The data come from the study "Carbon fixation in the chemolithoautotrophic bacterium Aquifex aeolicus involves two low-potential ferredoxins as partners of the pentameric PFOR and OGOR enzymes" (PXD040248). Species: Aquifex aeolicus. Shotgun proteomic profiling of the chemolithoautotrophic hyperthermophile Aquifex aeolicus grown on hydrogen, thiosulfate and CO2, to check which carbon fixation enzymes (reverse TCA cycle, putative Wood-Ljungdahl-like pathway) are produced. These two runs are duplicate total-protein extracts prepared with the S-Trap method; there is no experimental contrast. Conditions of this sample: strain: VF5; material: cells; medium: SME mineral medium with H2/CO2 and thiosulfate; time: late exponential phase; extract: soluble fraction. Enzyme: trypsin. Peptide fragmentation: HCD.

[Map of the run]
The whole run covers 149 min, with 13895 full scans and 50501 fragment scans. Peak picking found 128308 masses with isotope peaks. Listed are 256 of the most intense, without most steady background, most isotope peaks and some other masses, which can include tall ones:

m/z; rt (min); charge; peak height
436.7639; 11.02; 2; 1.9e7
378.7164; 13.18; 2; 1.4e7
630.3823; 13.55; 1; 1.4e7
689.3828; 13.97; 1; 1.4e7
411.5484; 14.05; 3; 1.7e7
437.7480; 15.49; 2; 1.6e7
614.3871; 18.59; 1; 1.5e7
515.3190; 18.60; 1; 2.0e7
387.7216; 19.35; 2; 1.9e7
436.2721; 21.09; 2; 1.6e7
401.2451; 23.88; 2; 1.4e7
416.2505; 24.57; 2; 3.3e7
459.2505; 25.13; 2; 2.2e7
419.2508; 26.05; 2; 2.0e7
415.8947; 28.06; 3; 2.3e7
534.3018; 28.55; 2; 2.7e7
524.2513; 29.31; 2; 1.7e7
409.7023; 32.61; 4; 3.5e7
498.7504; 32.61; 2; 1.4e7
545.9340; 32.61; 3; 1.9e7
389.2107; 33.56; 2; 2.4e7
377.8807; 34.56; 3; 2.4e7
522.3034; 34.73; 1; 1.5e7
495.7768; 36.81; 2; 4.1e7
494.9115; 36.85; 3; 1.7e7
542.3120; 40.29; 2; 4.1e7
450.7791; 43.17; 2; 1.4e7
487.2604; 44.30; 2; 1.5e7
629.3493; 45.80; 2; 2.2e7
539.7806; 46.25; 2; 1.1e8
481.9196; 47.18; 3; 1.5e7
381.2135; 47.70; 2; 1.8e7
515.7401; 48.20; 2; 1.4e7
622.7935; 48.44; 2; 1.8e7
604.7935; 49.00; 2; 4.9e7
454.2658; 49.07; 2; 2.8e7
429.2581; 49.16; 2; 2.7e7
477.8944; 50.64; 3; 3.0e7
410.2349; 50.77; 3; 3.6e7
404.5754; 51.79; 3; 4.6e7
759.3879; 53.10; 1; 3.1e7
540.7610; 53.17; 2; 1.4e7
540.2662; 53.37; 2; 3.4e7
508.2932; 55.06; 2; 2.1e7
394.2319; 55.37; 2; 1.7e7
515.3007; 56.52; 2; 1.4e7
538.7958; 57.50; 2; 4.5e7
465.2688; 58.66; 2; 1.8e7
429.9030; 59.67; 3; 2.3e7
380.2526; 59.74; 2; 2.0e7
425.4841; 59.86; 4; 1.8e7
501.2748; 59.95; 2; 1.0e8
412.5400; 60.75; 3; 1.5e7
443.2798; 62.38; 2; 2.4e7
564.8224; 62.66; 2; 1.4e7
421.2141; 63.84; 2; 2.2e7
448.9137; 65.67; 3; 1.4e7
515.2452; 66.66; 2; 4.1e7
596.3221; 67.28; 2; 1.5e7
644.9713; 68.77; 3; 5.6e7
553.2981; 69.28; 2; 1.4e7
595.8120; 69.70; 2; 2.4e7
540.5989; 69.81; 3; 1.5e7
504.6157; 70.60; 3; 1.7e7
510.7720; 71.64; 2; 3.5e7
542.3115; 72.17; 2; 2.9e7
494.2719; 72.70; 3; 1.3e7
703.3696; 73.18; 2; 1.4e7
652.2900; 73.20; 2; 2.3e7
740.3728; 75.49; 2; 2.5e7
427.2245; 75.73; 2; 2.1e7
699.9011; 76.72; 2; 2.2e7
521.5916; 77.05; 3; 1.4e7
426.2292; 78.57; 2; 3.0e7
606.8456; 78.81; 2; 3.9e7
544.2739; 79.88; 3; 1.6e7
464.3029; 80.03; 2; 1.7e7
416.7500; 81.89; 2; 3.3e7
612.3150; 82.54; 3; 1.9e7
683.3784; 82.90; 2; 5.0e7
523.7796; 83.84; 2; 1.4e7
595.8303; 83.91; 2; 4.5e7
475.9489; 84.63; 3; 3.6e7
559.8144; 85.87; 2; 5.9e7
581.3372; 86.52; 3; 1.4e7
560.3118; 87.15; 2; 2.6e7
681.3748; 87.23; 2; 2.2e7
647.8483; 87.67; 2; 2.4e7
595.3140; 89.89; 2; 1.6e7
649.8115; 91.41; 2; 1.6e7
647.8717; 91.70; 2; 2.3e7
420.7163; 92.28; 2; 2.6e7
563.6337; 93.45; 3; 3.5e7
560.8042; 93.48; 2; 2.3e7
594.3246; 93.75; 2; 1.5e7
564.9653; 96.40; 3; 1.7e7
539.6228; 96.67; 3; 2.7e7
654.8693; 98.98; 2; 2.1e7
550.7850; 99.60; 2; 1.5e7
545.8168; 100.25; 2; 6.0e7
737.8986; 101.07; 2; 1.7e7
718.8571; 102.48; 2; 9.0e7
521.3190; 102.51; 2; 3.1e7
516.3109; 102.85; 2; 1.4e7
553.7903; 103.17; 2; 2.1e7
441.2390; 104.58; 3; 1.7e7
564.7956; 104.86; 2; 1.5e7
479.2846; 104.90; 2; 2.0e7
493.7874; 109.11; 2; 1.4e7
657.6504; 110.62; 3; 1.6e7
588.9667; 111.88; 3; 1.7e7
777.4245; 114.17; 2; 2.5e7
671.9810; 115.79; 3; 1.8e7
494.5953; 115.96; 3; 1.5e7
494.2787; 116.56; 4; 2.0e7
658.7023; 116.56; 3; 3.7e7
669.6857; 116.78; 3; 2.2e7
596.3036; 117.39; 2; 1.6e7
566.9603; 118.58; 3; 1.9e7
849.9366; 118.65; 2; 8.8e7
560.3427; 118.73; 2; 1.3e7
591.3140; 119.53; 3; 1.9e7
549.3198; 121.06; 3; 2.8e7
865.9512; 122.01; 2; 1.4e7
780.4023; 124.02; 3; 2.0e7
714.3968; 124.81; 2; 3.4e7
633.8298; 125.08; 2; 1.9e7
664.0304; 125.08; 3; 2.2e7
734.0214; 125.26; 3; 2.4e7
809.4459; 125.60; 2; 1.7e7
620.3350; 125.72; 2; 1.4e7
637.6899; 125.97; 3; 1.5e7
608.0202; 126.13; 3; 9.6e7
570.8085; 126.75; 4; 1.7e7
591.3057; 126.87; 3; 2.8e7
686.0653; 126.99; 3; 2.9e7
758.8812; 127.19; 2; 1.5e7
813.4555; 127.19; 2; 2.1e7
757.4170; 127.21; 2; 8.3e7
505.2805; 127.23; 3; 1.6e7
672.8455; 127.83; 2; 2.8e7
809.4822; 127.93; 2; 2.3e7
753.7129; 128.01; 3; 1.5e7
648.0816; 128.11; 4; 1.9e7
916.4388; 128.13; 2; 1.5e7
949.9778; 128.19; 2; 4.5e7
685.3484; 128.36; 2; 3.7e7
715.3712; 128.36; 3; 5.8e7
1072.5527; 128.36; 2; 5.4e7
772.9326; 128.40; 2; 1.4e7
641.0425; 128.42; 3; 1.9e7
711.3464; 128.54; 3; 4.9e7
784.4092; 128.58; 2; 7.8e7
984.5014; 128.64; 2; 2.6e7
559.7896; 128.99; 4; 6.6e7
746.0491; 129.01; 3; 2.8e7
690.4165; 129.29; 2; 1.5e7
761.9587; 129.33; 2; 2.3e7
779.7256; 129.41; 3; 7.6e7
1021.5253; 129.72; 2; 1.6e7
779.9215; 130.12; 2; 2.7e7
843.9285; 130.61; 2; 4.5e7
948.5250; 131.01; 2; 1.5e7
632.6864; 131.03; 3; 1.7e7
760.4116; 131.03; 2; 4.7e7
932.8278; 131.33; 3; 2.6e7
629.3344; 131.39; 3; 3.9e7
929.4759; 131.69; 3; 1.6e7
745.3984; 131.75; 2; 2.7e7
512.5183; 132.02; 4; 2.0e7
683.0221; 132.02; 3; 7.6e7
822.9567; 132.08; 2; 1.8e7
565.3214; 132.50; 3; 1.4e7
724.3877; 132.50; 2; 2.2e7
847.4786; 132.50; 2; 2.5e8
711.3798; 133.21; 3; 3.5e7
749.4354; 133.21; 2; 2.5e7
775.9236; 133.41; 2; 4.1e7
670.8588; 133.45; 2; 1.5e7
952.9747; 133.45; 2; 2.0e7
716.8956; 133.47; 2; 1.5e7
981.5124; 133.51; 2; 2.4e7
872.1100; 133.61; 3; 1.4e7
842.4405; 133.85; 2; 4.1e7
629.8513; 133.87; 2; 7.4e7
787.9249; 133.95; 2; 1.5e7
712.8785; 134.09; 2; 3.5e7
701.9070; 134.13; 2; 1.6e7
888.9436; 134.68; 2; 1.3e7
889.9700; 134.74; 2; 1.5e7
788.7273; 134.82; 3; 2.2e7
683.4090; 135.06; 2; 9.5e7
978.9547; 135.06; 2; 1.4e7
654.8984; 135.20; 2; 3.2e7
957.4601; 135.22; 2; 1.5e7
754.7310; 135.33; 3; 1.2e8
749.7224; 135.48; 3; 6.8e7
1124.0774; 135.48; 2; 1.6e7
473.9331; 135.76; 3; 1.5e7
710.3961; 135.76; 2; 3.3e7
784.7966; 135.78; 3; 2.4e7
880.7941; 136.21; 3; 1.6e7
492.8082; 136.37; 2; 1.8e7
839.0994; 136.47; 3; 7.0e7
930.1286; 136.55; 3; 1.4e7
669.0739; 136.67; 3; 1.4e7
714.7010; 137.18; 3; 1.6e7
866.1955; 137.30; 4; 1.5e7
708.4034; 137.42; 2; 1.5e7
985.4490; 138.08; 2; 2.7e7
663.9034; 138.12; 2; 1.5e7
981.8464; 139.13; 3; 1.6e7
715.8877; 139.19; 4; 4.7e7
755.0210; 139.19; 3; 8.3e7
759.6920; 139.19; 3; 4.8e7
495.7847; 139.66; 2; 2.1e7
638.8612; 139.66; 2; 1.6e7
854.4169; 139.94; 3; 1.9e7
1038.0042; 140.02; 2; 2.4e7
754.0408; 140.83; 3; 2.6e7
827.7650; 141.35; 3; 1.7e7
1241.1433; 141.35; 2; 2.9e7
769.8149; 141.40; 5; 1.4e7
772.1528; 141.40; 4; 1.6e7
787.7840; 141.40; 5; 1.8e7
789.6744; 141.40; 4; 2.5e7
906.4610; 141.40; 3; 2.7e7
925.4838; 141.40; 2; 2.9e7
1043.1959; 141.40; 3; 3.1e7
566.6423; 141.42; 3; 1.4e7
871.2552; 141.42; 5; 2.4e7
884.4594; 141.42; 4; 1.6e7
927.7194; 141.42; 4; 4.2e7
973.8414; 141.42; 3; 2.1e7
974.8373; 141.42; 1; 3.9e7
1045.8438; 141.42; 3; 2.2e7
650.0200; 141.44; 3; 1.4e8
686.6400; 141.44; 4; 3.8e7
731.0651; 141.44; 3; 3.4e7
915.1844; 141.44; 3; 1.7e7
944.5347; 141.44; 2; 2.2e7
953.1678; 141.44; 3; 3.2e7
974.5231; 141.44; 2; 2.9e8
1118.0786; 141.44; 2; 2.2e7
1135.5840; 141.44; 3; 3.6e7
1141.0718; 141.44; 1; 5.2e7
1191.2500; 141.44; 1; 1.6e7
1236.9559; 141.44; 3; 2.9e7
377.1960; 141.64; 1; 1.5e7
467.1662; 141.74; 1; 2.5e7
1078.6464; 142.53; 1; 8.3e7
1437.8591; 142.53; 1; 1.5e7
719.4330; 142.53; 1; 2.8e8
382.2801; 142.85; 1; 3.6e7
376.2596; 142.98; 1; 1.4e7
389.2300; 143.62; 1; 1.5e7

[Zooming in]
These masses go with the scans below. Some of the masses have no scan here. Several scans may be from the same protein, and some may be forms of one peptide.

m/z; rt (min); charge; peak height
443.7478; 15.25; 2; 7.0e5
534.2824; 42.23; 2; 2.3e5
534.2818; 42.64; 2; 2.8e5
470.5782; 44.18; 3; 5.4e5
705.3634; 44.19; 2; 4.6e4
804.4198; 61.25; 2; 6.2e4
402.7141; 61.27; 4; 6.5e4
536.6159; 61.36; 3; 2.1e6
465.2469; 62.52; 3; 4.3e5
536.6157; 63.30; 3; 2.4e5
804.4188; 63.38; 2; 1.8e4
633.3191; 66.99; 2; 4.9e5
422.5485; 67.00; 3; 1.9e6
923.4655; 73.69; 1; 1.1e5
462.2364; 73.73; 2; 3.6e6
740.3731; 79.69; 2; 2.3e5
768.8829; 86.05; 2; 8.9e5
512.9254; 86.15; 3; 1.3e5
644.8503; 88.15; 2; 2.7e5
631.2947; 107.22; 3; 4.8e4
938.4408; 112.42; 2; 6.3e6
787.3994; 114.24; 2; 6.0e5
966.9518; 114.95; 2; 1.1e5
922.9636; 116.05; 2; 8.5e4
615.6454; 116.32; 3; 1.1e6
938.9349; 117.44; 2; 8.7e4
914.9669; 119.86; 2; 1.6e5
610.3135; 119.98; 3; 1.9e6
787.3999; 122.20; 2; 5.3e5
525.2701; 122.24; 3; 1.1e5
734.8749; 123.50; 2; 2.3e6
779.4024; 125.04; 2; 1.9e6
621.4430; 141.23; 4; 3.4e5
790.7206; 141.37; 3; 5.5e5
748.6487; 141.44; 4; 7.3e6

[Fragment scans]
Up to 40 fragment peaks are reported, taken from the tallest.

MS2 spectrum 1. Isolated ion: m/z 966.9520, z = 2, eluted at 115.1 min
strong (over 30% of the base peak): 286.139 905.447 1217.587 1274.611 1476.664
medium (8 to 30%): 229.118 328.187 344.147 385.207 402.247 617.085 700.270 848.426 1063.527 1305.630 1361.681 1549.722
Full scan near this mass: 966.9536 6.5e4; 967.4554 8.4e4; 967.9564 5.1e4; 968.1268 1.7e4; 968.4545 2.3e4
Call: no reliable match

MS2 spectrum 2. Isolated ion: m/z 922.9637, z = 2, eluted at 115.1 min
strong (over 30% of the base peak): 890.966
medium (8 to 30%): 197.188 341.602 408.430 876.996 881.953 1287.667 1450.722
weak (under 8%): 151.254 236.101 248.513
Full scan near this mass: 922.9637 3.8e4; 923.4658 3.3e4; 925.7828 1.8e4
Call: DRGVAGPLYSISAYTM(ox)K
Estimated confidence: 60%
Protein: Myo-inositol-1-phosphate synthase GAPDH-like domain-containing protein (aq_1763, O67641), if the peptide is right
Assigned peaks: 890.966 precursor-CH4SO++ | 1287.667 b13 | 1450.722 b14

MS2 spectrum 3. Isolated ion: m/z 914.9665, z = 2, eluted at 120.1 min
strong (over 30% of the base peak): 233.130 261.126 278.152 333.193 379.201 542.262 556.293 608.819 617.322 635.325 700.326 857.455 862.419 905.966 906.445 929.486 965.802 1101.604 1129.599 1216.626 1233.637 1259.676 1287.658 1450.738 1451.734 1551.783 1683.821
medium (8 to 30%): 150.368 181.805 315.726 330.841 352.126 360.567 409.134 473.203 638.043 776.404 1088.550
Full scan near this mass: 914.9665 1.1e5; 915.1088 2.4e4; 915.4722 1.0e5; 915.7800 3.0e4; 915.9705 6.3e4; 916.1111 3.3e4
Call: DRGVAGPLYSISAYTMK
Estimated confidence: 99%
Protein: Myo-inositol-1-phosphate synthase GAPDH-like domain-containing protein (aq_1763, O67641)
Assigned peaks: 261.126 y2-NH3 | 278.152 y2 | 379.201 y3 | 542.262 y4 | 556.293 b6 | 608.819 b12++ | 635.325 b7-H2O | 700.326 y6 | 776.404 b15++ | 857.455 y16++ | 905.966 precursor-H2O++ | 906.445 precursor-NH3++ | 929.486 b9 | 1101.604 a11 | 1129.599 b11 | 1216.626 b12 | 1259.676 a13 | 1287.658 b13 | 1450.738 b14 | 1451.734 b14 M+1 | 1551.783 b15

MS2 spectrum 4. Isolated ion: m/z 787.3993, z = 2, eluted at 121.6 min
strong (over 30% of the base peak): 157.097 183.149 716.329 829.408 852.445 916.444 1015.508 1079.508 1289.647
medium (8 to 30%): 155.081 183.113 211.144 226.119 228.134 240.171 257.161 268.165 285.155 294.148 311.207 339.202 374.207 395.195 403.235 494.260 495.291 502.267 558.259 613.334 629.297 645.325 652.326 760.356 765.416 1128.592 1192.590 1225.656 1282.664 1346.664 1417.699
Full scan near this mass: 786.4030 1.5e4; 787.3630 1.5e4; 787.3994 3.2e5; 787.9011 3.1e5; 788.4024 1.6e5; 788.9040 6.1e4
Call: GVAGPLYSISAYTM(ox)K
Estimated confidence: 99%
Protein: Myo-inositol-1-phosphate synthase GAPDH-like domain-containing protein (aq_1763, O67641)
Assigned peaks: 155.081 int(GP) | 157.097 b2 | 183.149 int(PL-CO) | 211.144 int(PL) | 226.119 int(AGP) | 228.134 b3 | 257.161 a4 | 268.165 int(GPL) | 285.155 b4 | 294.148 y2 | 339.202 int(AGPL) | 374.207 int(PLY) | 395.195 y3 | 494.260 y4-CH4SO | 495.291 b6 | 558.259 y4 | 629.297 y5 | 645.325 y11++ | 652.326 y6-CH4SO | 716.329 y6 | 765.416 y7-CH4SO | 829.408 y7 | 852.445 y8-CH4SO | 916.444 y8 | 1015.508 y9-CH4SO | 1079.508 y9 | 1128.592 y10-CH4SO | 1192.590 y10 | 1282.664 y12-CH4SO | 1289.647 y11 | 1346.664 y12 | 1417.699 y13

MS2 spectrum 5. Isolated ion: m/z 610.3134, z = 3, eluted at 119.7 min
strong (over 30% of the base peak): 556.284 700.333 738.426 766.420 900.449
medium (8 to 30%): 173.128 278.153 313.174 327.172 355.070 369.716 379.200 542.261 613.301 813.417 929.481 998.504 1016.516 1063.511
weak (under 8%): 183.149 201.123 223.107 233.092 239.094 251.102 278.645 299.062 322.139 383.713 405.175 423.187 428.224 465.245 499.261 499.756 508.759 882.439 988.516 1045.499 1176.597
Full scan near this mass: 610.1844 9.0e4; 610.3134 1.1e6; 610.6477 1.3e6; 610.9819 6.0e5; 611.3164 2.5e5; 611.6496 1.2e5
The same neutral mass as scan 3, at another charge and at about the same time. Recurring here: that scan's b6, b9, y2, y3, y4 and y6.
Call: DRGVAGPLYSISAYTMK
Estimated confidence: 99%
Protein: Myo-inositol-1-phosphate synthase GAPDH-like domain-containing protein (aq_1763, O67641)
Assigned peaks: 173.128 int(SI-CO) | 201.123 int(SI) | 223.107 int(YS-CO) | 233.092 int(YS-H2O) | 251.102 int(YS) | 278.153 y2 | 278.645 b6++ | 322.139 int(SAY) | 327.172 b7++ | 379.200 y3 | 383.713 b8++ | 423.187 int(SAYT) | 428.224 b4 | 465.245 b9++ | 499.261 b5 | 499.756 b10-H2O++ | 508.759 b10++ | 542.261 y4 | 556.284 b6 | 613.301 y5 | 700.333 y6 | 738.426 a8 | 766.420 b8 | 813.417 y7 | 882.439 y8-H2O | 900.449 y8 | 929.481 b9 | 988.516 a10 | 998.504 b10-H2O | 1016.516 b10 | 1045.499 y9-H2O | 1063.511 y9 | 1176.597 y10

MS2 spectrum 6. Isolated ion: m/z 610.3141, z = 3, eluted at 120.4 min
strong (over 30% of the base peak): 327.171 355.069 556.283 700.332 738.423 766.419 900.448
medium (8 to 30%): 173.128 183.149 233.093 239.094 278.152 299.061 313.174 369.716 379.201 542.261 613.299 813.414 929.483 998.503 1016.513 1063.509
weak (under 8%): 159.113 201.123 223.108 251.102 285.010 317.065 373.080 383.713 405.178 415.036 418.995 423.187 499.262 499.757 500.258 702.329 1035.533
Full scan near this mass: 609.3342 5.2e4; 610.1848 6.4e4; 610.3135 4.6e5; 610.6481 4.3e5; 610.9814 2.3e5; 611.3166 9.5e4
The same neutral mass as scan 3, at another charge and at about the same time. The peaks in common include that scan's b6, b9, y2, y3, y4 and y6.
Call: DRGVAGPLYSISAYTMK
Estimated confidence: 99%
Protein: Myo-inositol-1-phosphate synthase GAPDH-like domain-containing protein (aq_1763, O67641)
Assigned peaks: 173.128 int(SI-CO) | 201.123 int(SI) | 223.108 int(YS-CO) | 233.093 int(TM) | 251.102 int(YS) | 278.152 y2 | 327.171 b7++ | 379.201 y3 | 383.713 b8++ | 423.187 int(SAYT) | 499.262 b5 | 499.757 b10-H2O++ | 500.258 b10-H2O++ M+1 | 542.261 y4 | 556.283 b6 | 613.299 y5 | 700.332 y6 | 738.423 a8 | 766.419 b8 | 813.414 y7 | 900.448 y8 | 929.483 b9 | 998.503 b10-H2O | 1016.513 b10 | 1063.509 y9

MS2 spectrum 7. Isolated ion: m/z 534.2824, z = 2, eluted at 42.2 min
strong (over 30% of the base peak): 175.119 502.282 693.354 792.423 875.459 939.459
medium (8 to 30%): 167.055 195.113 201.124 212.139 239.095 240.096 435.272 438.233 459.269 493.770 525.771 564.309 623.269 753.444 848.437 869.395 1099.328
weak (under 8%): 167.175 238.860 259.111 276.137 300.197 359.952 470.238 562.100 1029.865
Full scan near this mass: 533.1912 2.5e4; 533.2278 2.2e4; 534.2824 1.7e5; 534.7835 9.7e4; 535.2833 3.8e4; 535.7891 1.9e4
Call: KM(ox)VEEFIR
Estimated confidence: 99%
Protein: Myo-inositol-1-phosphate synthase GAPDH-like domain-containing protein (aq_1763, O67641)
Assigned peaks: 175.119 y1 | 212.139 b2-CH4SO | 259.111 b2-NH3 | 276.137 b2 | 435.272 y3 | 438.233 y7-CH4SO++ | 470.238 y7++ | 502.282 precursor-CH4SO++ | 525.771 precursor-NH3++ | 564.309 y4 | 693.354 y5 | 792.423 y6 | 875.459 y7-CH4SO | 939.459 y7

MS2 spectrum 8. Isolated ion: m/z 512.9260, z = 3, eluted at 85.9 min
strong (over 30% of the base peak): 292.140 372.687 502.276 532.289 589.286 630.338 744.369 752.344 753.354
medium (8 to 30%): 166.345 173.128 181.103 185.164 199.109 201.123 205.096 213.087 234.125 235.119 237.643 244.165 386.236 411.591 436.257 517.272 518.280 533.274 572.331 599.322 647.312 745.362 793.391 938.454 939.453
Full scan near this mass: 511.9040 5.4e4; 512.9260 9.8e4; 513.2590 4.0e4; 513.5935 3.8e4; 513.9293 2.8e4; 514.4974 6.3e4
Call: H(cam)PPIQYPDWQAK
Estimated confidence: 50%
Other candidates: (cam)-HPPIQYPDWQAK - 15%
Protein: Myo-inositol-1-phosphate synthase GAPDH-like domain-containing protein (aq_1763, O67641), if the peptide is right
Assigned peaks (top candidate): 201.123 y2-NH3 | 213.087 int(PD) | 292.140 b2 | 372.687 y6++ | 436.257 int(PPIQ) | 502.276 b4 | 532.289 y4 | 599.322 int(PPIQY) | 630.338 b5 | 647.312 y5 | 744.369 y6 | 793.391 b6

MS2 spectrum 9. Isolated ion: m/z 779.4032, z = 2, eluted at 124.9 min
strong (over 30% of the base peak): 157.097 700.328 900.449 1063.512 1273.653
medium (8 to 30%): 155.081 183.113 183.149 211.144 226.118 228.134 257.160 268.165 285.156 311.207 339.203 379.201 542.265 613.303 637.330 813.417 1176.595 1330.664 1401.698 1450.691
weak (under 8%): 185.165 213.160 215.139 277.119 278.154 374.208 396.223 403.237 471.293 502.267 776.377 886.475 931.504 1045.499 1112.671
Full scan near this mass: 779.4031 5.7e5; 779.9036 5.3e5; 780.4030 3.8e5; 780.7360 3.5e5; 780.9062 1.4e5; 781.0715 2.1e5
Against scan 4, the neutral mass is about 15.99 Da lighter. Recurring here: that scan's b2, b3 and b4. Shifted by that mass: scan 4's y2 to 278.154, y3 to 379.201, y4 to 542.265, y5 to 613.303, y6 to 700.328.
Call: GVAGPLYSISAYTMK
Estimated confidence: 99%
Protein: Myo-inositol-1-phosphate synthase GAPDH-like domain-containing protein (aq_1763, O67641)
Assigned peaks: 155.081 int(GP) | 157.097 b2 | 183.149 int(PL-CO) | 211.144 int(PL) | 226.118 int(AGP) | 228.134 b3 | 257.160 a4 | 268.165 int(GPL) | 278.154 y2 | 285.156 b4 | 339.203 int(AGPL) | 374.208 int(PLY) | 379.201 y3 | 542.265 y4 | 613.303 y5 | 637.330 y11++ | 700.328 y6 | 813.417 y7 | 900.449 y8 | 1045.499 y9-H2O | 1063.512 y9 | 1176.595 y10 | 1273.653 y11 | 1330.664 y12 | 1401.698 y13

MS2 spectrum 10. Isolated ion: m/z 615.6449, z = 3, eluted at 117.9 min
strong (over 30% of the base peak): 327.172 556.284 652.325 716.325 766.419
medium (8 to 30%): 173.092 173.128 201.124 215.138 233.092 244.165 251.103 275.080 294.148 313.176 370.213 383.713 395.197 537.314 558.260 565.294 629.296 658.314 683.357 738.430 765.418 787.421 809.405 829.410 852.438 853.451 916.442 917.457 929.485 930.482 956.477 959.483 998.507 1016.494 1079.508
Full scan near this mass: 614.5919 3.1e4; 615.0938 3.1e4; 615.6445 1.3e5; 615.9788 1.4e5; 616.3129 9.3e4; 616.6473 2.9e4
Against scan 6, this peptide measures about 15.99 Da heavier. Recurring here: that scan's b6, b7++, b8, b8++ and b9. Shifted by that mass: that scan's y2 to 294.148, y3 to 395.197, y4 to 558.260, y5 to 629.296, y6 to 716.325.
Call: DRGVAGPLYSISAYTM(ox)K
Estimated confidence: 99%
Protein: Myo-inositol-1-phosphate synthase GAPDH-like domain-containing protein (aq_1763, O67641)
Assigned peaks: 173.128 int(SI-CO) | 201.124 int(SI) | 233.092 int(YS-H2O) | 251.103 int(YS) | 294.148 y2 | 327.172 b7++ | 383.713 b8++ | 395.197 y3 | 556.284 b6 | 558.260 y4 | 565.294 y5-CH4SO | 629.296 y5 | 716.325 y6 | 738.430 a8 | 765.418 y7-CH4SO | 766.419 b8 | 829.410 y7 | 916.442 y8 | 929.485 b9 | 998.507 b10-H2O | 1079.508 y9

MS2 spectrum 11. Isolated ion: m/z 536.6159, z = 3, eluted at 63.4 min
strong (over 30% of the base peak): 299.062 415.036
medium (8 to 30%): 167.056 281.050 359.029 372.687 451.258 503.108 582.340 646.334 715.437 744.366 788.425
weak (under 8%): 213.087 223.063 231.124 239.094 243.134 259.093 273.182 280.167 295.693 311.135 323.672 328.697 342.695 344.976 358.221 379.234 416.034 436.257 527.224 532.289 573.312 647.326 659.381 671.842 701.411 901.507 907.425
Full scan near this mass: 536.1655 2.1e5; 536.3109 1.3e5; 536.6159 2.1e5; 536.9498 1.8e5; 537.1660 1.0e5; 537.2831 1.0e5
Call: KHPPIQYPDWQAK
Estimated confidence: 90%
Protein: Myo-inositol-1-phosphate synthase GAPDH-like domain-containing protein (aq_1763, O67641)
Assigned peaks: 342.695 b6-NH3++ | 372.687 y6++ | 532.289 y4 | 671.842 y11++ | 701.411 b6 | 744.366 y6 | 907.425 y7

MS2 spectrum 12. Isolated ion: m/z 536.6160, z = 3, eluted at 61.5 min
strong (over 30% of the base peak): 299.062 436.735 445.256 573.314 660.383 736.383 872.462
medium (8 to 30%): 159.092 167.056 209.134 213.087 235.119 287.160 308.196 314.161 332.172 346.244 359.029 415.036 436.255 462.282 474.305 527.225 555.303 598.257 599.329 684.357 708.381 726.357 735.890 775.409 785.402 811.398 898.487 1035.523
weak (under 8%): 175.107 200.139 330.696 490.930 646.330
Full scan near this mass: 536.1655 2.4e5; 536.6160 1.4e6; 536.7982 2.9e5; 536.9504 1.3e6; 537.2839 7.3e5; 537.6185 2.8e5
Call: HPPIQYPDWQAKK
Estimated confidence: 99%
Protein: Myo-inositol-1-phosphate synthase GAPDH-like domain-containing protein (aq_1763, O67641)
Assigned peaks: 159.092 imm W | 200.139 int(AK) | 213.087 int(PD) | 235.119 b2 | 287.160 b5++ | 308.196 int(PPI) | 314.161 b3-H2O | 330.696 y5++ | 332.172 b3 | 346.244 y3 | 436.255 int(PPIQ) | 436.735 y7++ | 445.256 b4 | 474.305 y4 | 490.930 y12+++ | 527.225 int(PDWQ) | 555.303 b5-H2O | 573.314 b5 | 660.383 y5 | 708.381 a6 | 726.357 int(PDWQAK) | 735.890 y12++ | 736.383 b6 | 775.409 y6 | 872.462 y7 | 1035.523 y8

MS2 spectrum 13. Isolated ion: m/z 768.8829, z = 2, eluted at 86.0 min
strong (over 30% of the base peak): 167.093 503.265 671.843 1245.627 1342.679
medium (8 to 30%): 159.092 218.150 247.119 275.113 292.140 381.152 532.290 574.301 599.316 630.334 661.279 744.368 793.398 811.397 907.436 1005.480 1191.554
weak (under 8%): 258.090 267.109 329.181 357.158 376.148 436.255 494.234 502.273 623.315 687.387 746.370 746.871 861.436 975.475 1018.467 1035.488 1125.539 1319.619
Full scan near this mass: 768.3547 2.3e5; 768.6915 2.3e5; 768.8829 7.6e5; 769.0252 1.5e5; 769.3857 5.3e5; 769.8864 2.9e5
Compared with scan 11, the neutral mass is about 71.07 Da lighter. Shared peaks include that scan's y4, y6, y7 and y11++. Shifted by that mass: scan 11's b6 to 630.334 (b5 here).
Call: H(cam)PPIQYPDWQAK
Estimated confidence: 75%
Other candidates: (cam)-HPPIQYPDWQAK - 15%
Protein: Myo-inositol-1-phosphate synthase GAPDH-like domain-containing protein (aq_1763, O67641)
Assigned peaks (top candidate): 159.092 imm W | 167.093 a1 | 218.150 y2 | 292.140 b2 | 329.181 y3-NH3 | 376.148 int(YPD) | 436.255 int(PPIQ) | 494.234 b8-H2O++ | 502.273 b4 | 532.290 y4 | 599.316 int(PPIQY) | 623.315 y10++ | 630.334 b5 | 671.843 y11++ | 744.368 y6 | 793.398 b6 | 907.436 y7 | 1005.480 b8 | 1018.467 y8-NH3 | 1035.488 y8 | 1191.554 b9 | 1245.627 y10 | 1319.619 b10 | 1342.679 y11

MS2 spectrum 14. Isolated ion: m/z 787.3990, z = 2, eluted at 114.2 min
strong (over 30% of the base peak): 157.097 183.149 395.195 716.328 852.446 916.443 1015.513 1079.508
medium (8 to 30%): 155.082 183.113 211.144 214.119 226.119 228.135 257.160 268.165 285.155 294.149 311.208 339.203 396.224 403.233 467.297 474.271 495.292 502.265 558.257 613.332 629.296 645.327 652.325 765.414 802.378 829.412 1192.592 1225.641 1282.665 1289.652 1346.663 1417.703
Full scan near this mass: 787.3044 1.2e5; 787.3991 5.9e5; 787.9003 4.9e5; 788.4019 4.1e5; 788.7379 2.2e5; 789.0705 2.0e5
Same precursor as scan 4, but 7 min earlier. Recurring here: scan 4's y7, y8, y9, y10, y11, y11++, y12 and y13.
Call: GVAGPLYSISAYTM(ox)K
Estimated confidence: 99%
Protein: Myo-inositol-1-phosphate synthase GAPDH-like domain-containing protein (aq_1763, O67641)
Assigned peaks: 155.082 int(GP) | 157.097 b2 | 183.149 int(PL-CO) | 211.144 int(PL) | 226.119 int(AGP) | 228.135 b3 | 257.160 a4 | 268.165 int(GPL) | 285.155 b4 | 294.149 y2 | 339.203 int(AGPL) | 395.195 y3 | 467.297 a6 | 495.292 b6 | 558.257 y4 | 629.296 y5 | 645.327 y11++ | 652.325 y6-CH4SO | 716.328 y6 | 765.414 y7-CH4SO | 829.412 y7 | 852.446 y8-CH4SO | 916.443 y8 | 1015.513 y9-CH4SO | 1079.508 y9 | 1192.592 y10 | 1225.641 y11-CH4SO | 1282.665 y12-CH4SO | 1289.652 y11 | 1346.663 y12 | 1417.703 y13

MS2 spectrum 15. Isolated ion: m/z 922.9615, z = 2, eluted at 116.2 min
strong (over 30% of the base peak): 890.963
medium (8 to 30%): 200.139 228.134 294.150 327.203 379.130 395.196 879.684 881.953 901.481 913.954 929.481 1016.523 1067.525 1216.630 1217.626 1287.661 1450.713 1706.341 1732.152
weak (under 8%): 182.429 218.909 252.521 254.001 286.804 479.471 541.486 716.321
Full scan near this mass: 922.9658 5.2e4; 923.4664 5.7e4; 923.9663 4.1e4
Same neutral mass as scan 10, in a different charge state, but 2 min earlier. The peaks in common include scan 10's b9, y2, y3 and y6.
Call: DRGVAGPLYSISAYTM(ox)K
Estimated confidence: 90%
Protein: Myo-inositol-1-phosphate synthase GAPDH-like domain-containing protein (aq_1763, O67641)
Assigned peaks: 228.134 int(GVA) | 294.150 y2 | 395.196 y3 | 716.321 y6 | 890.963 precursor-CH4SO++ | 901.481 a9 | 913.954 precursor-H2O++ | 929.481 b9 | 1016.523 b10 | 1216.630 b12 | 1217.626 b12 M+1 | 1287.661 b13 | 1450.713 b14

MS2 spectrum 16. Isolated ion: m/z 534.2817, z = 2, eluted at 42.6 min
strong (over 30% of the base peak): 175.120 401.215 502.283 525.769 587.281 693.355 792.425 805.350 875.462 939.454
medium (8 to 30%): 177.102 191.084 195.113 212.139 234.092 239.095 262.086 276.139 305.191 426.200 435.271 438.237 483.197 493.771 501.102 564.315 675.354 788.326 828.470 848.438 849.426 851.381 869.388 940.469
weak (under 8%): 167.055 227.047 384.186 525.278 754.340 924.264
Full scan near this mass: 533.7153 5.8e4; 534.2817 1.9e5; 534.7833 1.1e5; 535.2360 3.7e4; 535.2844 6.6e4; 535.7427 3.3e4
The same precursor as scan 7 and at about the same time. Recurring here: scan 7's b2, y1, y3, y4, y5, y6 and y7.
Call: KM(ox)VEEFIR
Estimated confidence: 99%
Protein: Myo-inositol-1-phosphate synthase GAPDH-like domain-containing protein (aq_1763, O67641)
Assigned peaks: 175.120 y1 | 212.139 b2-CH4SO | 276.139 b2 | 435.271 y3 | 502.283 precursor-CH4SO++ | 525.278 precursor-H2O++ | 525.769 precursor-NH3++ | 564.315 y4 | 675.354 y5-H2O | 693.355 y5 | 792.425 y6 | 875.462 y7-CH4SO | 939.454 y7

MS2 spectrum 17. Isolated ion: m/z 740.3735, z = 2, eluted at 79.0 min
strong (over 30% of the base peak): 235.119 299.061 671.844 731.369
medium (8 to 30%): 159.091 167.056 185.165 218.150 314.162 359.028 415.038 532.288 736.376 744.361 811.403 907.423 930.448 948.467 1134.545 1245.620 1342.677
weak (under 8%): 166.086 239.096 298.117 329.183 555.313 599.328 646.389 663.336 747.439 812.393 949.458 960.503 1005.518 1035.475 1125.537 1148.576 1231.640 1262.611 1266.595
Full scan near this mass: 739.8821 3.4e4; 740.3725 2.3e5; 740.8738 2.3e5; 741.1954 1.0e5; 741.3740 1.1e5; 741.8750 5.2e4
Compared with scan 11, this peptide measures about 128.09 Da lighter. The peaks in common include that scan's y4, y6, y7 and y11++.
Call: HPPIQYPDWQAK
Estimated confidence: 99%
Protein: Myo-inositol-1-phosphate synthase GAPDH-like domain-containing protein (aq_1763, O67641)
Assigned peaks: 159.091 imm W | 218.150 y2 | 235.119 b2 | 314.162 b3-H2O | 329.183 y3-NH3 | 532.288 y4 | 555.313 b5-H2O | 663.336 y11-NH3++ | 671.844 y11++ | 731.369 precursor-H2O++ | 736.376 b6 | 744.361 y6 | 907.423 y7 | 930.448 b8-H2O | 948.467 b8 | 1035.475 y8 | 1134.545 b9 | 1148.576 y9 | 1245.620 y10 | 1262.611 b10 | 1342.677 y11

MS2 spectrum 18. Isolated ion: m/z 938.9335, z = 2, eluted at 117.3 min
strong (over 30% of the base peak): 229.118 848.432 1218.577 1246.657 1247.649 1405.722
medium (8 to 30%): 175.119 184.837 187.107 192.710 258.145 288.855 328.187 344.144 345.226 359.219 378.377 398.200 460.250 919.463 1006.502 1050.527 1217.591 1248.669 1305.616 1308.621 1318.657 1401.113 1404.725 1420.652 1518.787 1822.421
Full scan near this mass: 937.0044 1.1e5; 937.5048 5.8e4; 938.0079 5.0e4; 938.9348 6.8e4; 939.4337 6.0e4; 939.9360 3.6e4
Call: LDVEDSPN(deam)SAGSMIDAVR
Estimated confidence: 95%
Protein: Myo-inositol-1-phosphate synthase GAPDH-like domain-containing protein (aq_1763, O67641)
Assigned peaks: 175.119 y1 | 229.118 b2 | 328.187 b3 | 344.144 int(DVE) | 345.226 y3 | 460.250 y4 | 848.432 y8 | 919.463 y9 | 1006.502 y10 | 1218.577 y12 | 1305.616 y13 | 1420.652 y14

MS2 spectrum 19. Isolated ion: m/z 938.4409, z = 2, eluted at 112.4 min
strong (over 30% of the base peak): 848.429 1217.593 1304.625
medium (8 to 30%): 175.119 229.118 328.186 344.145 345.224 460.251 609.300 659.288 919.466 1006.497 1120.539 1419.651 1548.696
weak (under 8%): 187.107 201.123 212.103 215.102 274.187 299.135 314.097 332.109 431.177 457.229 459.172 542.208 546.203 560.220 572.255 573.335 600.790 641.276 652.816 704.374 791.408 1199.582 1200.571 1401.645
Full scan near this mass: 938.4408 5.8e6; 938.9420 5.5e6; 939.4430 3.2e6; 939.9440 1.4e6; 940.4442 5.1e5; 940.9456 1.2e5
Against scan 18, this peptide measures about 0.99 Da lighter. Shared peaks include that scan's b2, b3, y1, y3, y4, y8, y9 and y10. Shifted by that mass: that scan's y12 to 1217.593, y13 to 1304.625, y14 to 1419.651.
Call: LDVEDSPNSAGSMIDAVR
Estimated confidence: 99%
Protein: Myo-inositol-1-phosphate synthase GAPDH-like domain-containing protein (aq_1763, O67641)
Assigned peaks: 175.119 y1 | 187.107 int(DV-CO) | 201.123 a2 | 212.103 int(PN) | 215.102 int(DV) | 229.118 b2 | 274.187 y2 | 299.135 int(SPN) | 314.097 int(EDS-H2O) | 328.186 b3 | 332.109 int(EDS) | 344.145 int(DVE) | 345.224 y3 | 431.177 int(VEDS) | 457.229 b4 | 459.172 int(DVED) | 460.251 y4 | 572.255 b5 | 573.335 y5 | 600.790 y12-NH3++ | 609.300 y12++ | 641.276 b6-H2O | 652.816 y13++ | 659.288 b6 | 704.374 y6 | 791.408 y7 | 848.429 y8 | 919.466 y9 | 1006.497 y10 | 1120.539 y11 | 1199.582 y12-H2O | 1200.571 y12-NH3 | 1217.593 y12 | 1304.625 y13 | 1401.645 y14-H2O | 1419.651 y14 | 1548.696 y15

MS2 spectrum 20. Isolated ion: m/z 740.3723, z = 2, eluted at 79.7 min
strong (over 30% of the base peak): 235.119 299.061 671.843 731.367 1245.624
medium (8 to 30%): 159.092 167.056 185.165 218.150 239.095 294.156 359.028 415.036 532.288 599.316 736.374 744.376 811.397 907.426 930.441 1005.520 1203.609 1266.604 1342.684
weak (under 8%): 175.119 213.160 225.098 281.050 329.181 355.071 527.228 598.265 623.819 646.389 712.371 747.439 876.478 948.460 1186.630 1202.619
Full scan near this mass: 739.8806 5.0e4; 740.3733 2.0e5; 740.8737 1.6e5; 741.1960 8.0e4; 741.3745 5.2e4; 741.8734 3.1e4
The same precursor as scan 17. The peaks in common include scan 17's b8, y2, y4, y6, y7, y10, y11 and y11++.
Call: HPPIQYPDWQAK
Estimated confidence: 99%
Protein: Myo-inositol-1-phosphate synthase GAPDH-like domain-containing protein (aq_1763, O67641)
Assigned peaks: 159.092 imm W | 218.150 y2 | 235.119 b2 | 329.181 y3-NH3 | 527.228 int(PDWQ) | 532.288 y4 | 598.265 int(PDWQA) | 599.316 int(PPIQY) | 671.843 y11++ | 731.367 precursor-H2O++ | 736.374 b6 | 744.376 y6 | 907.426 y7 | 930.441 b8-H2O | 948.460 b8 | 1245.624 y10 | 1342.684 y11

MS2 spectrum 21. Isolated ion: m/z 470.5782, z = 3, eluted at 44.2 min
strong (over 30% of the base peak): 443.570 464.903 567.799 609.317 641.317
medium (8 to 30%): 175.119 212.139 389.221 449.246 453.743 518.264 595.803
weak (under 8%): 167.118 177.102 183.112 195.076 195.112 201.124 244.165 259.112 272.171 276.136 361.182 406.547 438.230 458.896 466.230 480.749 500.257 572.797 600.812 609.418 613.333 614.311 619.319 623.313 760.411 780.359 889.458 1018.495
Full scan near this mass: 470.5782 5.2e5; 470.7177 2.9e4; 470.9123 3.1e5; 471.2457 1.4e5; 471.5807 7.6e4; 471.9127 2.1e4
Relative to scan 7, this peptide measures about 342.16 Da heavier. The peaks in common include scan 7's b2 and y1. Shifted by that mass, divided by the ion's charge: that scan's y7++ to 641.317 (y10++ here).
Call: KM(ox)VEEFIRGER
Estimated confidence: 99%
Protein: Myo-inositol-1-phosphate synthase GAPDH-like domain-containing protein (aq_1763, O67641)
Assigned peaks: 175.119 y1 | 212.139 b2-CH4SO | 259.112 b2-NH3 | 276.136 b2 | 361.182 y3 | 389.221 y6++ | 449.246 precursor-CH4SO+++ | 453.743 y7++ | 464.903 precursor-NH3+++ | 500.257 y4-NH3 | 518.264 y8++ | 567.799 y9++ | 609.317 y10-CH4SO++ | 641.317 y10++ | 760.411 y6-NH3 | 780.359 b6 | 889.458 y7-NH3 | 1018.495 y8-NH3

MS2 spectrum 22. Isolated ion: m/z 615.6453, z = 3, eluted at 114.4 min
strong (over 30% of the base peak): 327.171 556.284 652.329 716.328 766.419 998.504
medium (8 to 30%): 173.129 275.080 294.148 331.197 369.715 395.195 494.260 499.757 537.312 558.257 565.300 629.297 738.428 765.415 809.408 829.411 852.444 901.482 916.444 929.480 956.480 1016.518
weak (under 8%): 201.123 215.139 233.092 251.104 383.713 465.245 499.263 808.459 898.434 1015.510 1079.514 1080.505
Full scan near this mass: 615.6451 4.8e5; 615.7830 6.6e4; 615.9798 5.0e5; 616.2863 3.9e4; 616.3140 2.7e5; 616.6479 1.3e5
The same precursor as scan 10, but 3 min earlier. Recurring here: that scan's y2, y3, y4, y5, y6, y7, y8 and y9.
Call: DRGVAGPLYSISAYTM(ox)K
Estimated confidence: 99%
Protein: Myo-inositol-1-phosphate synthase GAPDH-like domain-containing protein (aq_1763, O67641)
Assigned peaks: 173.129 int(SI-CO) | 201.123 int(SI) | 233.092 int(YS-H2O) | 251.104 int(YS) | 294.148 y2 | 327.171 b7++ | 331.197 y3-CH4SO | 383.713 b8++ | 395.195 y3 | 465.245 b9++ | 494.260 y4-CH4SO | 499.263 b5 | 499.757 b10-H2O++ | 556.284 b6 | 558.257 y4 | 565.300 b11++ | 629.297 y5 | 652.329 y6-CH4SO | 716.328 y6 | 738.428 a8 | 765.415 y7-CH4SO | 766.419 b8 | 829.411 y7 | 852.444 y8-CH4SO | 898.434 y8-H2O | 916.444 y8 | 929.480 b9 | 998.504 b10-H2O | 1015.510 y9-CH4SO | 1016.518 b10 | 1079.514 y9

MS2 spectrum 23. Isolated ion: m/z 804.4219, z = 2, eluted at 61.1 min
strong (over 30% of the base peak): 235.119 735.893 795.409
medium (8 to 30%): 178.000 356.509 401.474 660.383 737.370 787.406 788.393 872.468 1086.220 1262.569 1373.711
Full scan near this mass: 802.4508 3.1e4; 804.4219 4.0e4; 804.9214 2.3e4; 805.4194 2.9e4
Same neutral mass as scan 12, at another charge and at about the same time. Shared peaks include scan 12's b2, y5, y7 and y12++.
Call: HPPIQYPDWQAKK
Estimated confidence: 90%
Protein: Myo-inositol-1-phosphate synthase GAPDH-like domain-containing protein (aq_1763, O67641)
Assigned peaks: 235.119 b2 | 660.383 y5 | 735.893 y12++ | 795.409 precursor-H2O++ | 872.468 y7 | 1373.711 y11

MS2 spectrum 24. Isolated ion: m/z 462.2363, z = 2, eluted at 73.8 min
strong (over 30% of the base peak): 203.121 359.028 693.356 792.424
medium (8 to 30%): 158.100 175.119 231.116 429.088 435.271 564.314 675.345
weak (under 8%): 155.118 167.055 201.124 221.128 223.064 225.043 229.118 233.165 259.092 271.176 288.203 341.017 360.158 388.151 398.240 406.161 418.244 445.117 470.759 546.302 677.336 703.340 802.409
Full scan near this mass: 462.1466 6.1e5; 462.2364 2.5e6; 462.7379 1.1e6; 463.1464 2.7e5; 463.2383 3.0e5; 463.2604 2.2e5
Compared with scan 16, the neutral mass is about 144.09 Da lighter. Shared peaks include scan 16's y1, y3, y4, y5 and y6.
Call: MVEEFIR
Estimated confidence: 99%
Protein: Myo-inositol-1-phosphate synthase GAPDH-like domain-containing protein (aq_1763, O67641)
Assigned peaks: 175.119 y1 | 201.124 int(VE-CO) | 203.121 a2 | 229.118 int(VE) | 231.116 b2 | 259.092 int(EE) | 271.176 y2-NH3 | 288.203 y2 | 360.158 b3 | 388.151 int(EEF-H2O) | 406.161 int(EEF) | 418.244 y3-NH3 | 435.271 y3 | 546.302 y4-H2O | 564.314 y4 | 675.345 y5-H2O | 693.356 y5 | 792.424 y6

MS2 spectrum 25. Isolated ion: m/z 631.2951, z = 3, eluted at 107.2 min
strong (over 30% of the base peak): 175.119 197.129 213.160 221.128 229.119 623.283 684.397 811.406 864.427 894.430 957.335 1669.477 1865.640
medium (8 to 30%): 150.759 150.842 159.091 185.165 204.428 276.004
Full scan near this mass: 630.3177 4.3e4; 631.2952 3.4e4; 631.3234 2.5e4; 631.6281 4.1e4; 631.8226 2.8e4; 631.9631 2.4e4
Against scan 19, the neutral mass is about 16.00 Da heavier. Recurring here: that scan's b2 and y1. Shifted by that mass: that scan's y8 to 864.427.
Call: LDVEDSPNSAGSM(ox)IDAVR
Estimated confidence: 60%
Protein: Myo-inositol-1-phosphate synthase GAPDH-like domain-containing protein (aq_1763, O67641), if the peptide is right
Assigned peaks: 175.119 y1 | 229.119 b2 | 864.427 y8

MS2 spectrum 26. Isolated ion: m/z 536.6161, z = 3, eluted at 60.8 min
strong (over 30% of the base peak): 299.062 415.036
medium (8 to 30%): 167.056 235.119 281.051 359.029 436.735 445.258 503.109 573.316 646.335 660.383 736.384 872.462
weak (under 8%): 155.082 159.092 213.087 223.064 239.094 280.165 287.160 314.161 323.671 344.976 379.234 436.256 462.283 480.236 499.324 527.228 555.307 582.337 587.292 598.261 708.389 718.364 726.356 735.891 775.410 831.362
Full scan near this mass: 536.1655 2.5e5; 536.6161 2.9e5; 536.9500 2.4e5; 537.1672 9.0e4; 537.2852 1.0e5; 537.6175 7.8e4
The same precursor as scan 12. Shared peaks include that scan's b5, b5++, b6, y5, y6, y7, y7++ and y12++.
Call: HPPIQYPDWQAKK
Estimated confidence: 99%
Protein: Myo-inositol-1-phosphate synthase GAPDH-like domain-containing protein (aq_1763, O67641)
Assigned peaks: 159.092 imm W | 235.119 b2 | 287.160 b5++ | 314.161 b3-H2O | 436.256 int(PPIQ) | 436.735 y7++ | 445.258 b4 | 527.228 int(PDWQ) | 555.307 b5-H2O | 573.316 b5 | 598.261 int(PDWQA) | 660.383 y5 | 718.364 b6-H2O | 726.356 int(PDWQAK) | 735.891 y12++ | 736.384 b6 | 775.410 y6 | 872.462 y7

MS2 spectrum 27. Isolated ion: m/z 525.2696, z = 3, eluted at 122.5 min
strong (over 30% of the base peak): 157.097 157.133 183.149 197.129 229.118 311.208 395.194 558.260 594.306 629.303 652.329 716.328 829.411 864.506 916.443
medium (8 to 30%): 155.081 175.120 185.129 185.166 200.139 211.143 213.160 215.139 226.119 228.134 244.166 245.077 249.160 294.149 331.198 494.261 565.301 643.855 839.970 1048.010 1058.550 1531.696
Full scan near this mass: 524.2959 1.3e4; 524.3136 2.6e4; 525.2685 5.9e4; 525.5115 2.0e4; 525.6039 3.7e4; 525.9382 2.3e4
Same neutral mass as scan 4, in a different charge state. Shared peaks include scan 4's b3, y2, y3, y4, y5, y6, y7 and y8.
Call: GVAGPLYSISAYTM(ox)K
Estimated confidence: 99%
Protein: Myo-inositol-1-phosphate synthase GAPDH-like domain-containing protein (aq_1763, O67641)
Assigned peaks: 157.097 b2 | 200.139 a3 | 226.119 int(AGP) | 228.134 b3 | 294.149 y2 | 331.198 y3-CH4SO | 395.194 y3 | 494.261 y4-CH4SO | 558.260 y4 | 565.301 y5-CH4SO | 629.303 y5 | 652.329 y6-CH4SO | 716.328 y6 | 829.411 y7 | 916.443 y8

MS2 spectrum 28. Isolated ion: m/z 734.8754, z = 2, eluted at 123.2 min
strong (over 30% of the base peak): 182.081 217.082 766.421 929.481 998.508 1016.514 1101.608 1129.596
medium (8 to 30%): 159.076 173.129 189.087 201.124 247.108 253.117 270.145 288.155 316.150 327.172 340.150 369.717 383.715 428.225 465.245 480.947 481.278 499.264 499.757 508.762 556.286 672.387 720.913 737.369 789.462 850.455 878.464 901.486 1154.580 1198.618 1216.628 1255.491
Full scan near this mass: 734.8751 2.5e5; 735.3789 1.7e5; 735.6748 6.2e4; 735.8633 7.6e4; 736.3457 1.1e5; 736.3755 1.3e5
Against scan 5, this peptide measures about 360.18 Da lighter. The peaks in common include that scan's b6, b7++, b8, b8++, b9, b9++, b10 and b10++. Shifted by that mass: scan 5's y4 to 182.081 (y1 here), y5 to 253.117 (y2 here), y6 to 340.150 (y3 here).
Call: DRGVAGPLYSISAY
Estimated confidence: 99%
Protein: Myo-inositol-1-phosphate synthase GAPDH-like domain-containing protein (aq_1763, O67641)
Assigned peaks: 159.076 int(SA) | 173.129 int(SI-CO) | 182.081 y1 | 201.124 int(SI) | 253.117 y2 | 270.145 int(SIS-H2O) | 288.155 int(SIS) | 327.172 b7++ | 340.150 y3 | 383.715 b8++ | 428.225 b4 | 465.245 b9++ | 499.264 b5 | 499.757 b10-H2O++ | 508.762 b10++ | 556.286 b6 | 766.421 b8 | 901.486 a9 | 929.481 b9 | 998.508 b10-H2O | 1016.514 b10 | 1101.608 a11 | 1129.596 b11 | 1198.618 b12-H2O | 1216.628 b12

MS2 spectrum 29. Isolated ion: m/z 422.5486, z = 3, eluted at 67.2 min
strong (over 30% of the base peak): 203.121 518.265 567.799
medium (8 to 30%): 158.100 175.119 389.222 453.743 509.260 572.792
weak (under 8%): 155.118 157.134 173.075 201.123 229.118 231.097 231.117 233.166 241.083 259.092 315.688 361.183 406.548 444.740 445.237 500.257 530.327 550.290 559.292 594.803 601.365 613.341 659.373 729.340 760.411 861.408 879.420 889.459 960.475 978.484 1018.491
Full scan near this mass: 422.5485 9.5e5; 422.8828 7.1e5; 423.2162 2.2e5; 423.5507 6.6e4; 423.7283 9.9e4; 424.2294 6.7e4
Compared with scan 21, this peptide measures about 144.09 Da lighter. Recurring here: scan 21's y1, y3, y6++, y7++, y8++ and y9++.
Call: MVEEFIRGER
Estimated confidence: 99%
Protein: Myo-inositol-1-phosphate synthase GAPDH-like domain-containing protein (aq_1763, O67641)
Assigned peaks: 175.119 y1 | 201.123 int(VE-CO) | 203.121 a2 | 229.118 int(VE) | 231.097 int(EE-CO) | 231.117 b2 | 241.083 int(EE-H2O) | 259.092 int(EE) | 315.688 y5++ | 361.183 y3 | 389.222 y6++ | 444.740 y7-H2O++ | 453.743 y7++ | 500.257 y4-NH3 | 509.260 y8-H2O++ | 518.265 y8++ | 567.799 y9++ | 613.341 y5-NH3 | 760.411 y6-NH3 | 889.459 y7-NH3 | 1018.491 y8-NH3

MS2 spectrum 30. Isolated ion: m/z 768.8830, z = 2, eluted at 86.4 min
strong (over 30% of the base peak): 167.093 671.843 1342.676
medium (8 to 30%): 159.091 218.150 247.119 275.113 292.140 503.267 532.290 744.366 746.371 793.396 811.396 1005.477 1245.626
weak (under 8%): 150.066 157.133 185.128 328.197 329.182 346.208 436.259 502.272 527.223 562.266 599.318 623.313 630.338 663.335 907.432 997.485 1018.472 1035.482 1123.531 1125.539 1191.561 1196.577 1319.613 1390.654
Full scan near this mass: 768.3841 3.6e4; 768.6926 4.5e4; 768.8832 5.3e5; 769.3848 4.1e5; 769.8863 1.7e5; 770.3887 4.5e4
Compared with scan 17, the neutral mass is about 57.02 Da heavier. The peaks in common include scan 17's y2, y4, y6, y7, y8, y10, y11 and y11++. Moved by the same mass: scan 17's b2 to 292.140, b6 to 793.396, b8 to 1005.477, b9 to 1191.561, b10 to 1319.613.
Call: H(cam)PPIQYPDWQAK
Estimated confidence: 80%
Other candidates: (cam)-HPPIQYPDWQAK - 10%
Protein: Myo-inositol-1-phosphate synthase GAPDH-like domain-containing protein (aq_1763, O67641)
Assigned peaks (top candidate): 159.091 imm W | 167.093 a1 | 218.150 y2 | 292.140 b2 | 328.197 y3-H2O | 329.182 y3-NH3 | 346.208 y3 | 502.272 b4 | 527.223 int(PDWQ) | 532.290 y4 | 599.318 int(PPIQY) | 623.313 y10++ | 630.338 b5 | 663.335 y11-NH3++ | 671.843 y11++ | 744.366 y6 | 793.396 b6 | 907.432 y7 | 1005.477 b8 | 1035.482 y8 | 1191.561 b9 | 1245.626 y10 | 1319.613 b10 | 1342.676 y11 | 1390.654 b11

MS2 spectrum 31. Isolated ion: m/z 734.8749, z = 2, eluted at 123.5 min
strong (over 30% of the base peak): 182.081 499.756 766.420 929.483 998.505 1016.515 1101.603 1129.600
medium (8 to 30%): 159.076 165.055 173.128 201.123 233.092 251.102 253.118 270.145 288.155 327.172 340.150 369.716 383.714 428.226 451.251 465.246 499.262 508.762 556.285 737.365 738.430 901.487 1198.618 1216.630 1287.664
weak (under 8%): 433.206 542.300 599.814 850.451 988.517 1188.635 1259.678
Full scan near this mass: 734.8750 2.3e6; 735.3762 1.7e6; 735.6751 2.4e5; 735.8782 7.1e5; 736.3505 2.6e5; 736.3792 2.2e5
The same precursor as scan 28 and at about the same time. Shared peaks include that scan's b9++, b10, b10++, b11, b12, y1, y2 and y3.
Call: DRGVAGPLYSISAY
Estimated confidence: 99%
Protein: Myo-inositol-1-phosphate synthase GAPDH-like domain-containing protein (aq_1763, O67641)
Assigned peaks: 159.076 int(SA) | 173.128 int(SI-CO) | 182.081 y1 | 201.123 int(SI) | 233.092 int(YS-H2O) | 251.102 int(YS) | 253.118 y2 | 270.145 int(SIS-H2O) | 288.155 int(SIS) | 327.172 b7++ | 340.150 y3 | 383.714 b8++ | 428.226 b4 | 465.246 b9++ | 499.262 b5 | 499.756 b10-H2O++ | 508.762 b10++ | 556.285 b6 | 599.814 b12-H2O++ | 738.430 a8 | 766.420 b8 | 901.487 a9 | 929.483 b9 | 988.517 a10 | 998.505 b10-H2O | 1016.515 b10 | 1101.603 a11 | 1129.600 b11 | 1188.635 a12 | 1198.618 b12-H2O | 1216.630 b12 | 1259.678 a13 | 1287.664 b13

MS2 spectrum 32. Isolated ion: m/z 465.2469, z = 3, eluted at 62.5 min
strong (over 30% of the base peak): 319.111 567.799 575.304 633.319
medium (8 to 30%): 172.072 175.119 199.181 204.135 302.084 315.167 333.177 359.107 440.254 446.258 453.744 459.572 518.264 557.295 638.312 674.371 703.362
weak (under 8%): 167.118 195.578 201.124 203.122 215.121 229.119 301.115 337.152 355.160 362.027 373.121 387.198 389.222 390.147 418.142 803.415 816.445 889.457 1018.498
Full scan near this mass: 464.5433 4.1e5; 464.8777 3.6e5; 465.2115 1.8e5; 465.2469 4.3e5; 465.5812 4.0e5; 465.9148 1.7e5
Against scan 21, the neutral mass is about 15.99 Da lighter. Recurring here: that scan's y1, y6++, y7++, y8++ and y9++. Moved by the same mass, divided by the ion's charge: scan 21's y10++ to 633.319.
Call: KMVEEFIRGER
Estimated confidence: 99%
Protein: Myo-inositol-1-phosphate synthase GAPDH-like domain-containing protein (aq_1763, O67641)
Assigned peaks: 175.119 y1 | 201.124 int(VE-CO) | 229.119 int(VE) | 389.222 y6++ | 453.744 y7++ | 459.572 precursor-NH3+++ | 518.264 y8++ | 567.799 y9++ | 633.319 y10++ | 889.457 y7-NH3 | 1018.498 y8-NH3

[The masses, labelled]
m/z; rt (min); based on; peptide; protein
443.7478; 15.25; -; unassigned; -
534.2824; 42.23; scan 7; KM(ox)VEEFIR; Myo-inositol-1-phosphate synthase GAPDH-like domain-containing protein (O67641)
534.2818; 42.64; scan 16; KM(ox)VEEFIR; Myo-inositol-1-phosphate synthase GAPDH-like domain-containing protein (O67641)
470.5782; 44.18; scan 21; KM(ox)VEEFIRGER; Myo-inositol-1-phosphate synthase GAPDH-like domain-containing protein (O67641)
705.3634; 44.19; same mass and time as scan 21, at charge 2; KM(ox)VEEFIRGER; Myo-inositol-1-phosphate synthase GAPDH-like domain-containing protein (O67641)
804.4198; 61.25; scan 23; HPPIQYPDWQAKK; Myo-inositol-1-phosphate synthase GAPDH-like domain-containing protein (O67641)
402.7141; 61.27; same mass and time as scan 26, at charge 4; HPPIQYPDWQAKK; Myo-inositol-1-phosphate synthase GAPDH-like domain-containing protein (O67641)
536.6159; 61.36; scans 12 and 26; HPPIQYPDWQAKK; Myo-inositol-1-phosphate synthase GAPDH-like domain-containing protein (O67641)
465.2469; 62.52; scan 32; KMVEEFIRGER; Myo-inositol-1-phosphate synthase GAPDH-like domain-containing protein (O67641)
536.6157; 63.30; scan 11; KHPPIQYPDWQAK; Myo-inositol-1-phosphate synthase GAPDH-like domain-containing protein (O67641)
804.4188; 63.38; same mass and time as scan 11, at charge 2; KHPPIQYPDWQAK; Myo-inositol-1-phosphate synthase GAPDH-like domain-containing protein (O67641)
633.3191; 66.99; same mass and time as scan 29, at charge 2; MVEEFIRGER; Myo-inositol-1-phosphate synthase GAPDH-like domain-containing protein (O67641)
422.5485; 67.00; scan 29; MVEEFIRGER; Myo-inositol-1-phosphate synthase GAPDH-like domain-containing protein (O67641)
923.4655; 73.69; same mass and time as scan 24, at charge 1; MVEEFIR; Myo-inositol-1-phosphate synthase GAPDH-like domain-containing protein (O67641)
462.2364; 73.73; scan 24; MVEEFIR; Myo-inositol-1-phosphate synthase GAPDH-like domain-containing protein (O67641)
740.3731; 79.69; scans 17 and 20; HPPIQYPDWQAK; Myo-inositol-1-phosphate synthase GAPDH-like domain-containing protein (O67641)
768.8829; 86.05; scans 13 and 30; H(cam)PPIQYPDWQAK (site uncertain); Myo-inositol-1-phosphate synthase GAPDH-like domain-containing protein (O67641)
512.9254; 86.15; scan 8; H(cam)PPIQYPDWQAK (uncertain); Myo-inositol-1-phosphate synthase GAPDH-like domain-containing protein (O67641), if the peptide is right
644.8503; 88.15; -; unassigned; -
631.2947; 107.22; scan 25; LDVEDSPNSAGSM(ox)IDAVR (uncertain); Myo-inositol-1-phosphate synthase GAPDH-like domain-containing protein (O67641), if the peptide is right
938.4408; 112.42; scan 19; LDVEDSPNSAGSMIDAVR; Myo-inositol-1-phosphate synthase GAPDH-like domain-containing protein (O67641)
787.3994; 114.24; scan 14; GVAGPLYSISAYTM(ox)K; Myo-inositol-1-phosphate synthase GAPDH-like domain-containing protein (O67641)
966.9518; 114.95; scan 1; unassigned; -
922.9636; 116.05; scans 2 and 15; DRGVAGPLYSISAYTM(ox)K; Myo-inositol-1-phosphate synthase GAPDH-like domain-containing protein (O67641)
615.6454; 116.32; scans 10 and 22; DRGVAGPLYSISAYTM(ox)K; Myo-inositol-1-phosphate synthase GAPDH-like domain-containing protein (O67641)
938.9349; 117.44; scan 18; LDVEDSPN(deam)SAGSMIDAVR; Myo-inositol-1-phosphate synthase GAPDH-like domain-containing protein (O67641)
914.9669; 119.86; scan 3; DRGVAGPLYSISAYTMK; Myo-inositol-1-phosphate synthase GAPDH-like domain-containing protein (O67641)
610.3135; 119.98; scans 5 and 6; DRGVAGPLYSISAYTMK; Myo-inositol-1-phosphate synthase GAPDH-like domain-containing protein (O67641)
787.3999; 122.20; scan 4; GVAGPLYSISAYTM(ox)K; Myo-inositol-1-phosphate synthase GAPDH-like domain-containing protein (O67641)
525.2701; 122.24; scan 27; GVAGPLYSISAYTM(ox)K; Myo-inositol-1-phosphate synthase GAPDH-like domain-containing protein (O67641)
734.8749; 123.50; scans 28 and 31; DRGVAGPLYSISAY; Myo-inositol-1-phosphate synthase GAPDH-like domain-containing protein (O67641)
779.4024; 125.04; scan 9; GVAGPLYSISAYTMK; Myo-inositol-1-phosphate synthase GAPDH-like domain-containing protein (O67641)
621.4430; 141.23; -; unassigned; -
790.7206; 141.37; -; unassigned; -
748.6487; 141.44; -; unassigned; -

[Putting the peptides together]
- Scans 3, 4, 5, 6, 7, 9, 10, 11, 12, 13, 14, 15, 16, 17, 18, 19, 20, 21, 22, 23, 24, 26, 27, 28, 29, 30, 31 and 32: 11 peptides of Myo-inositol-1-phosphate synthase GAPDH-like domain-containing protein (aq_1763, O67641). These scans cover residues 299-316 and 323-362 of its 364 residues. Scans 2, 8 and 25 may belong here too.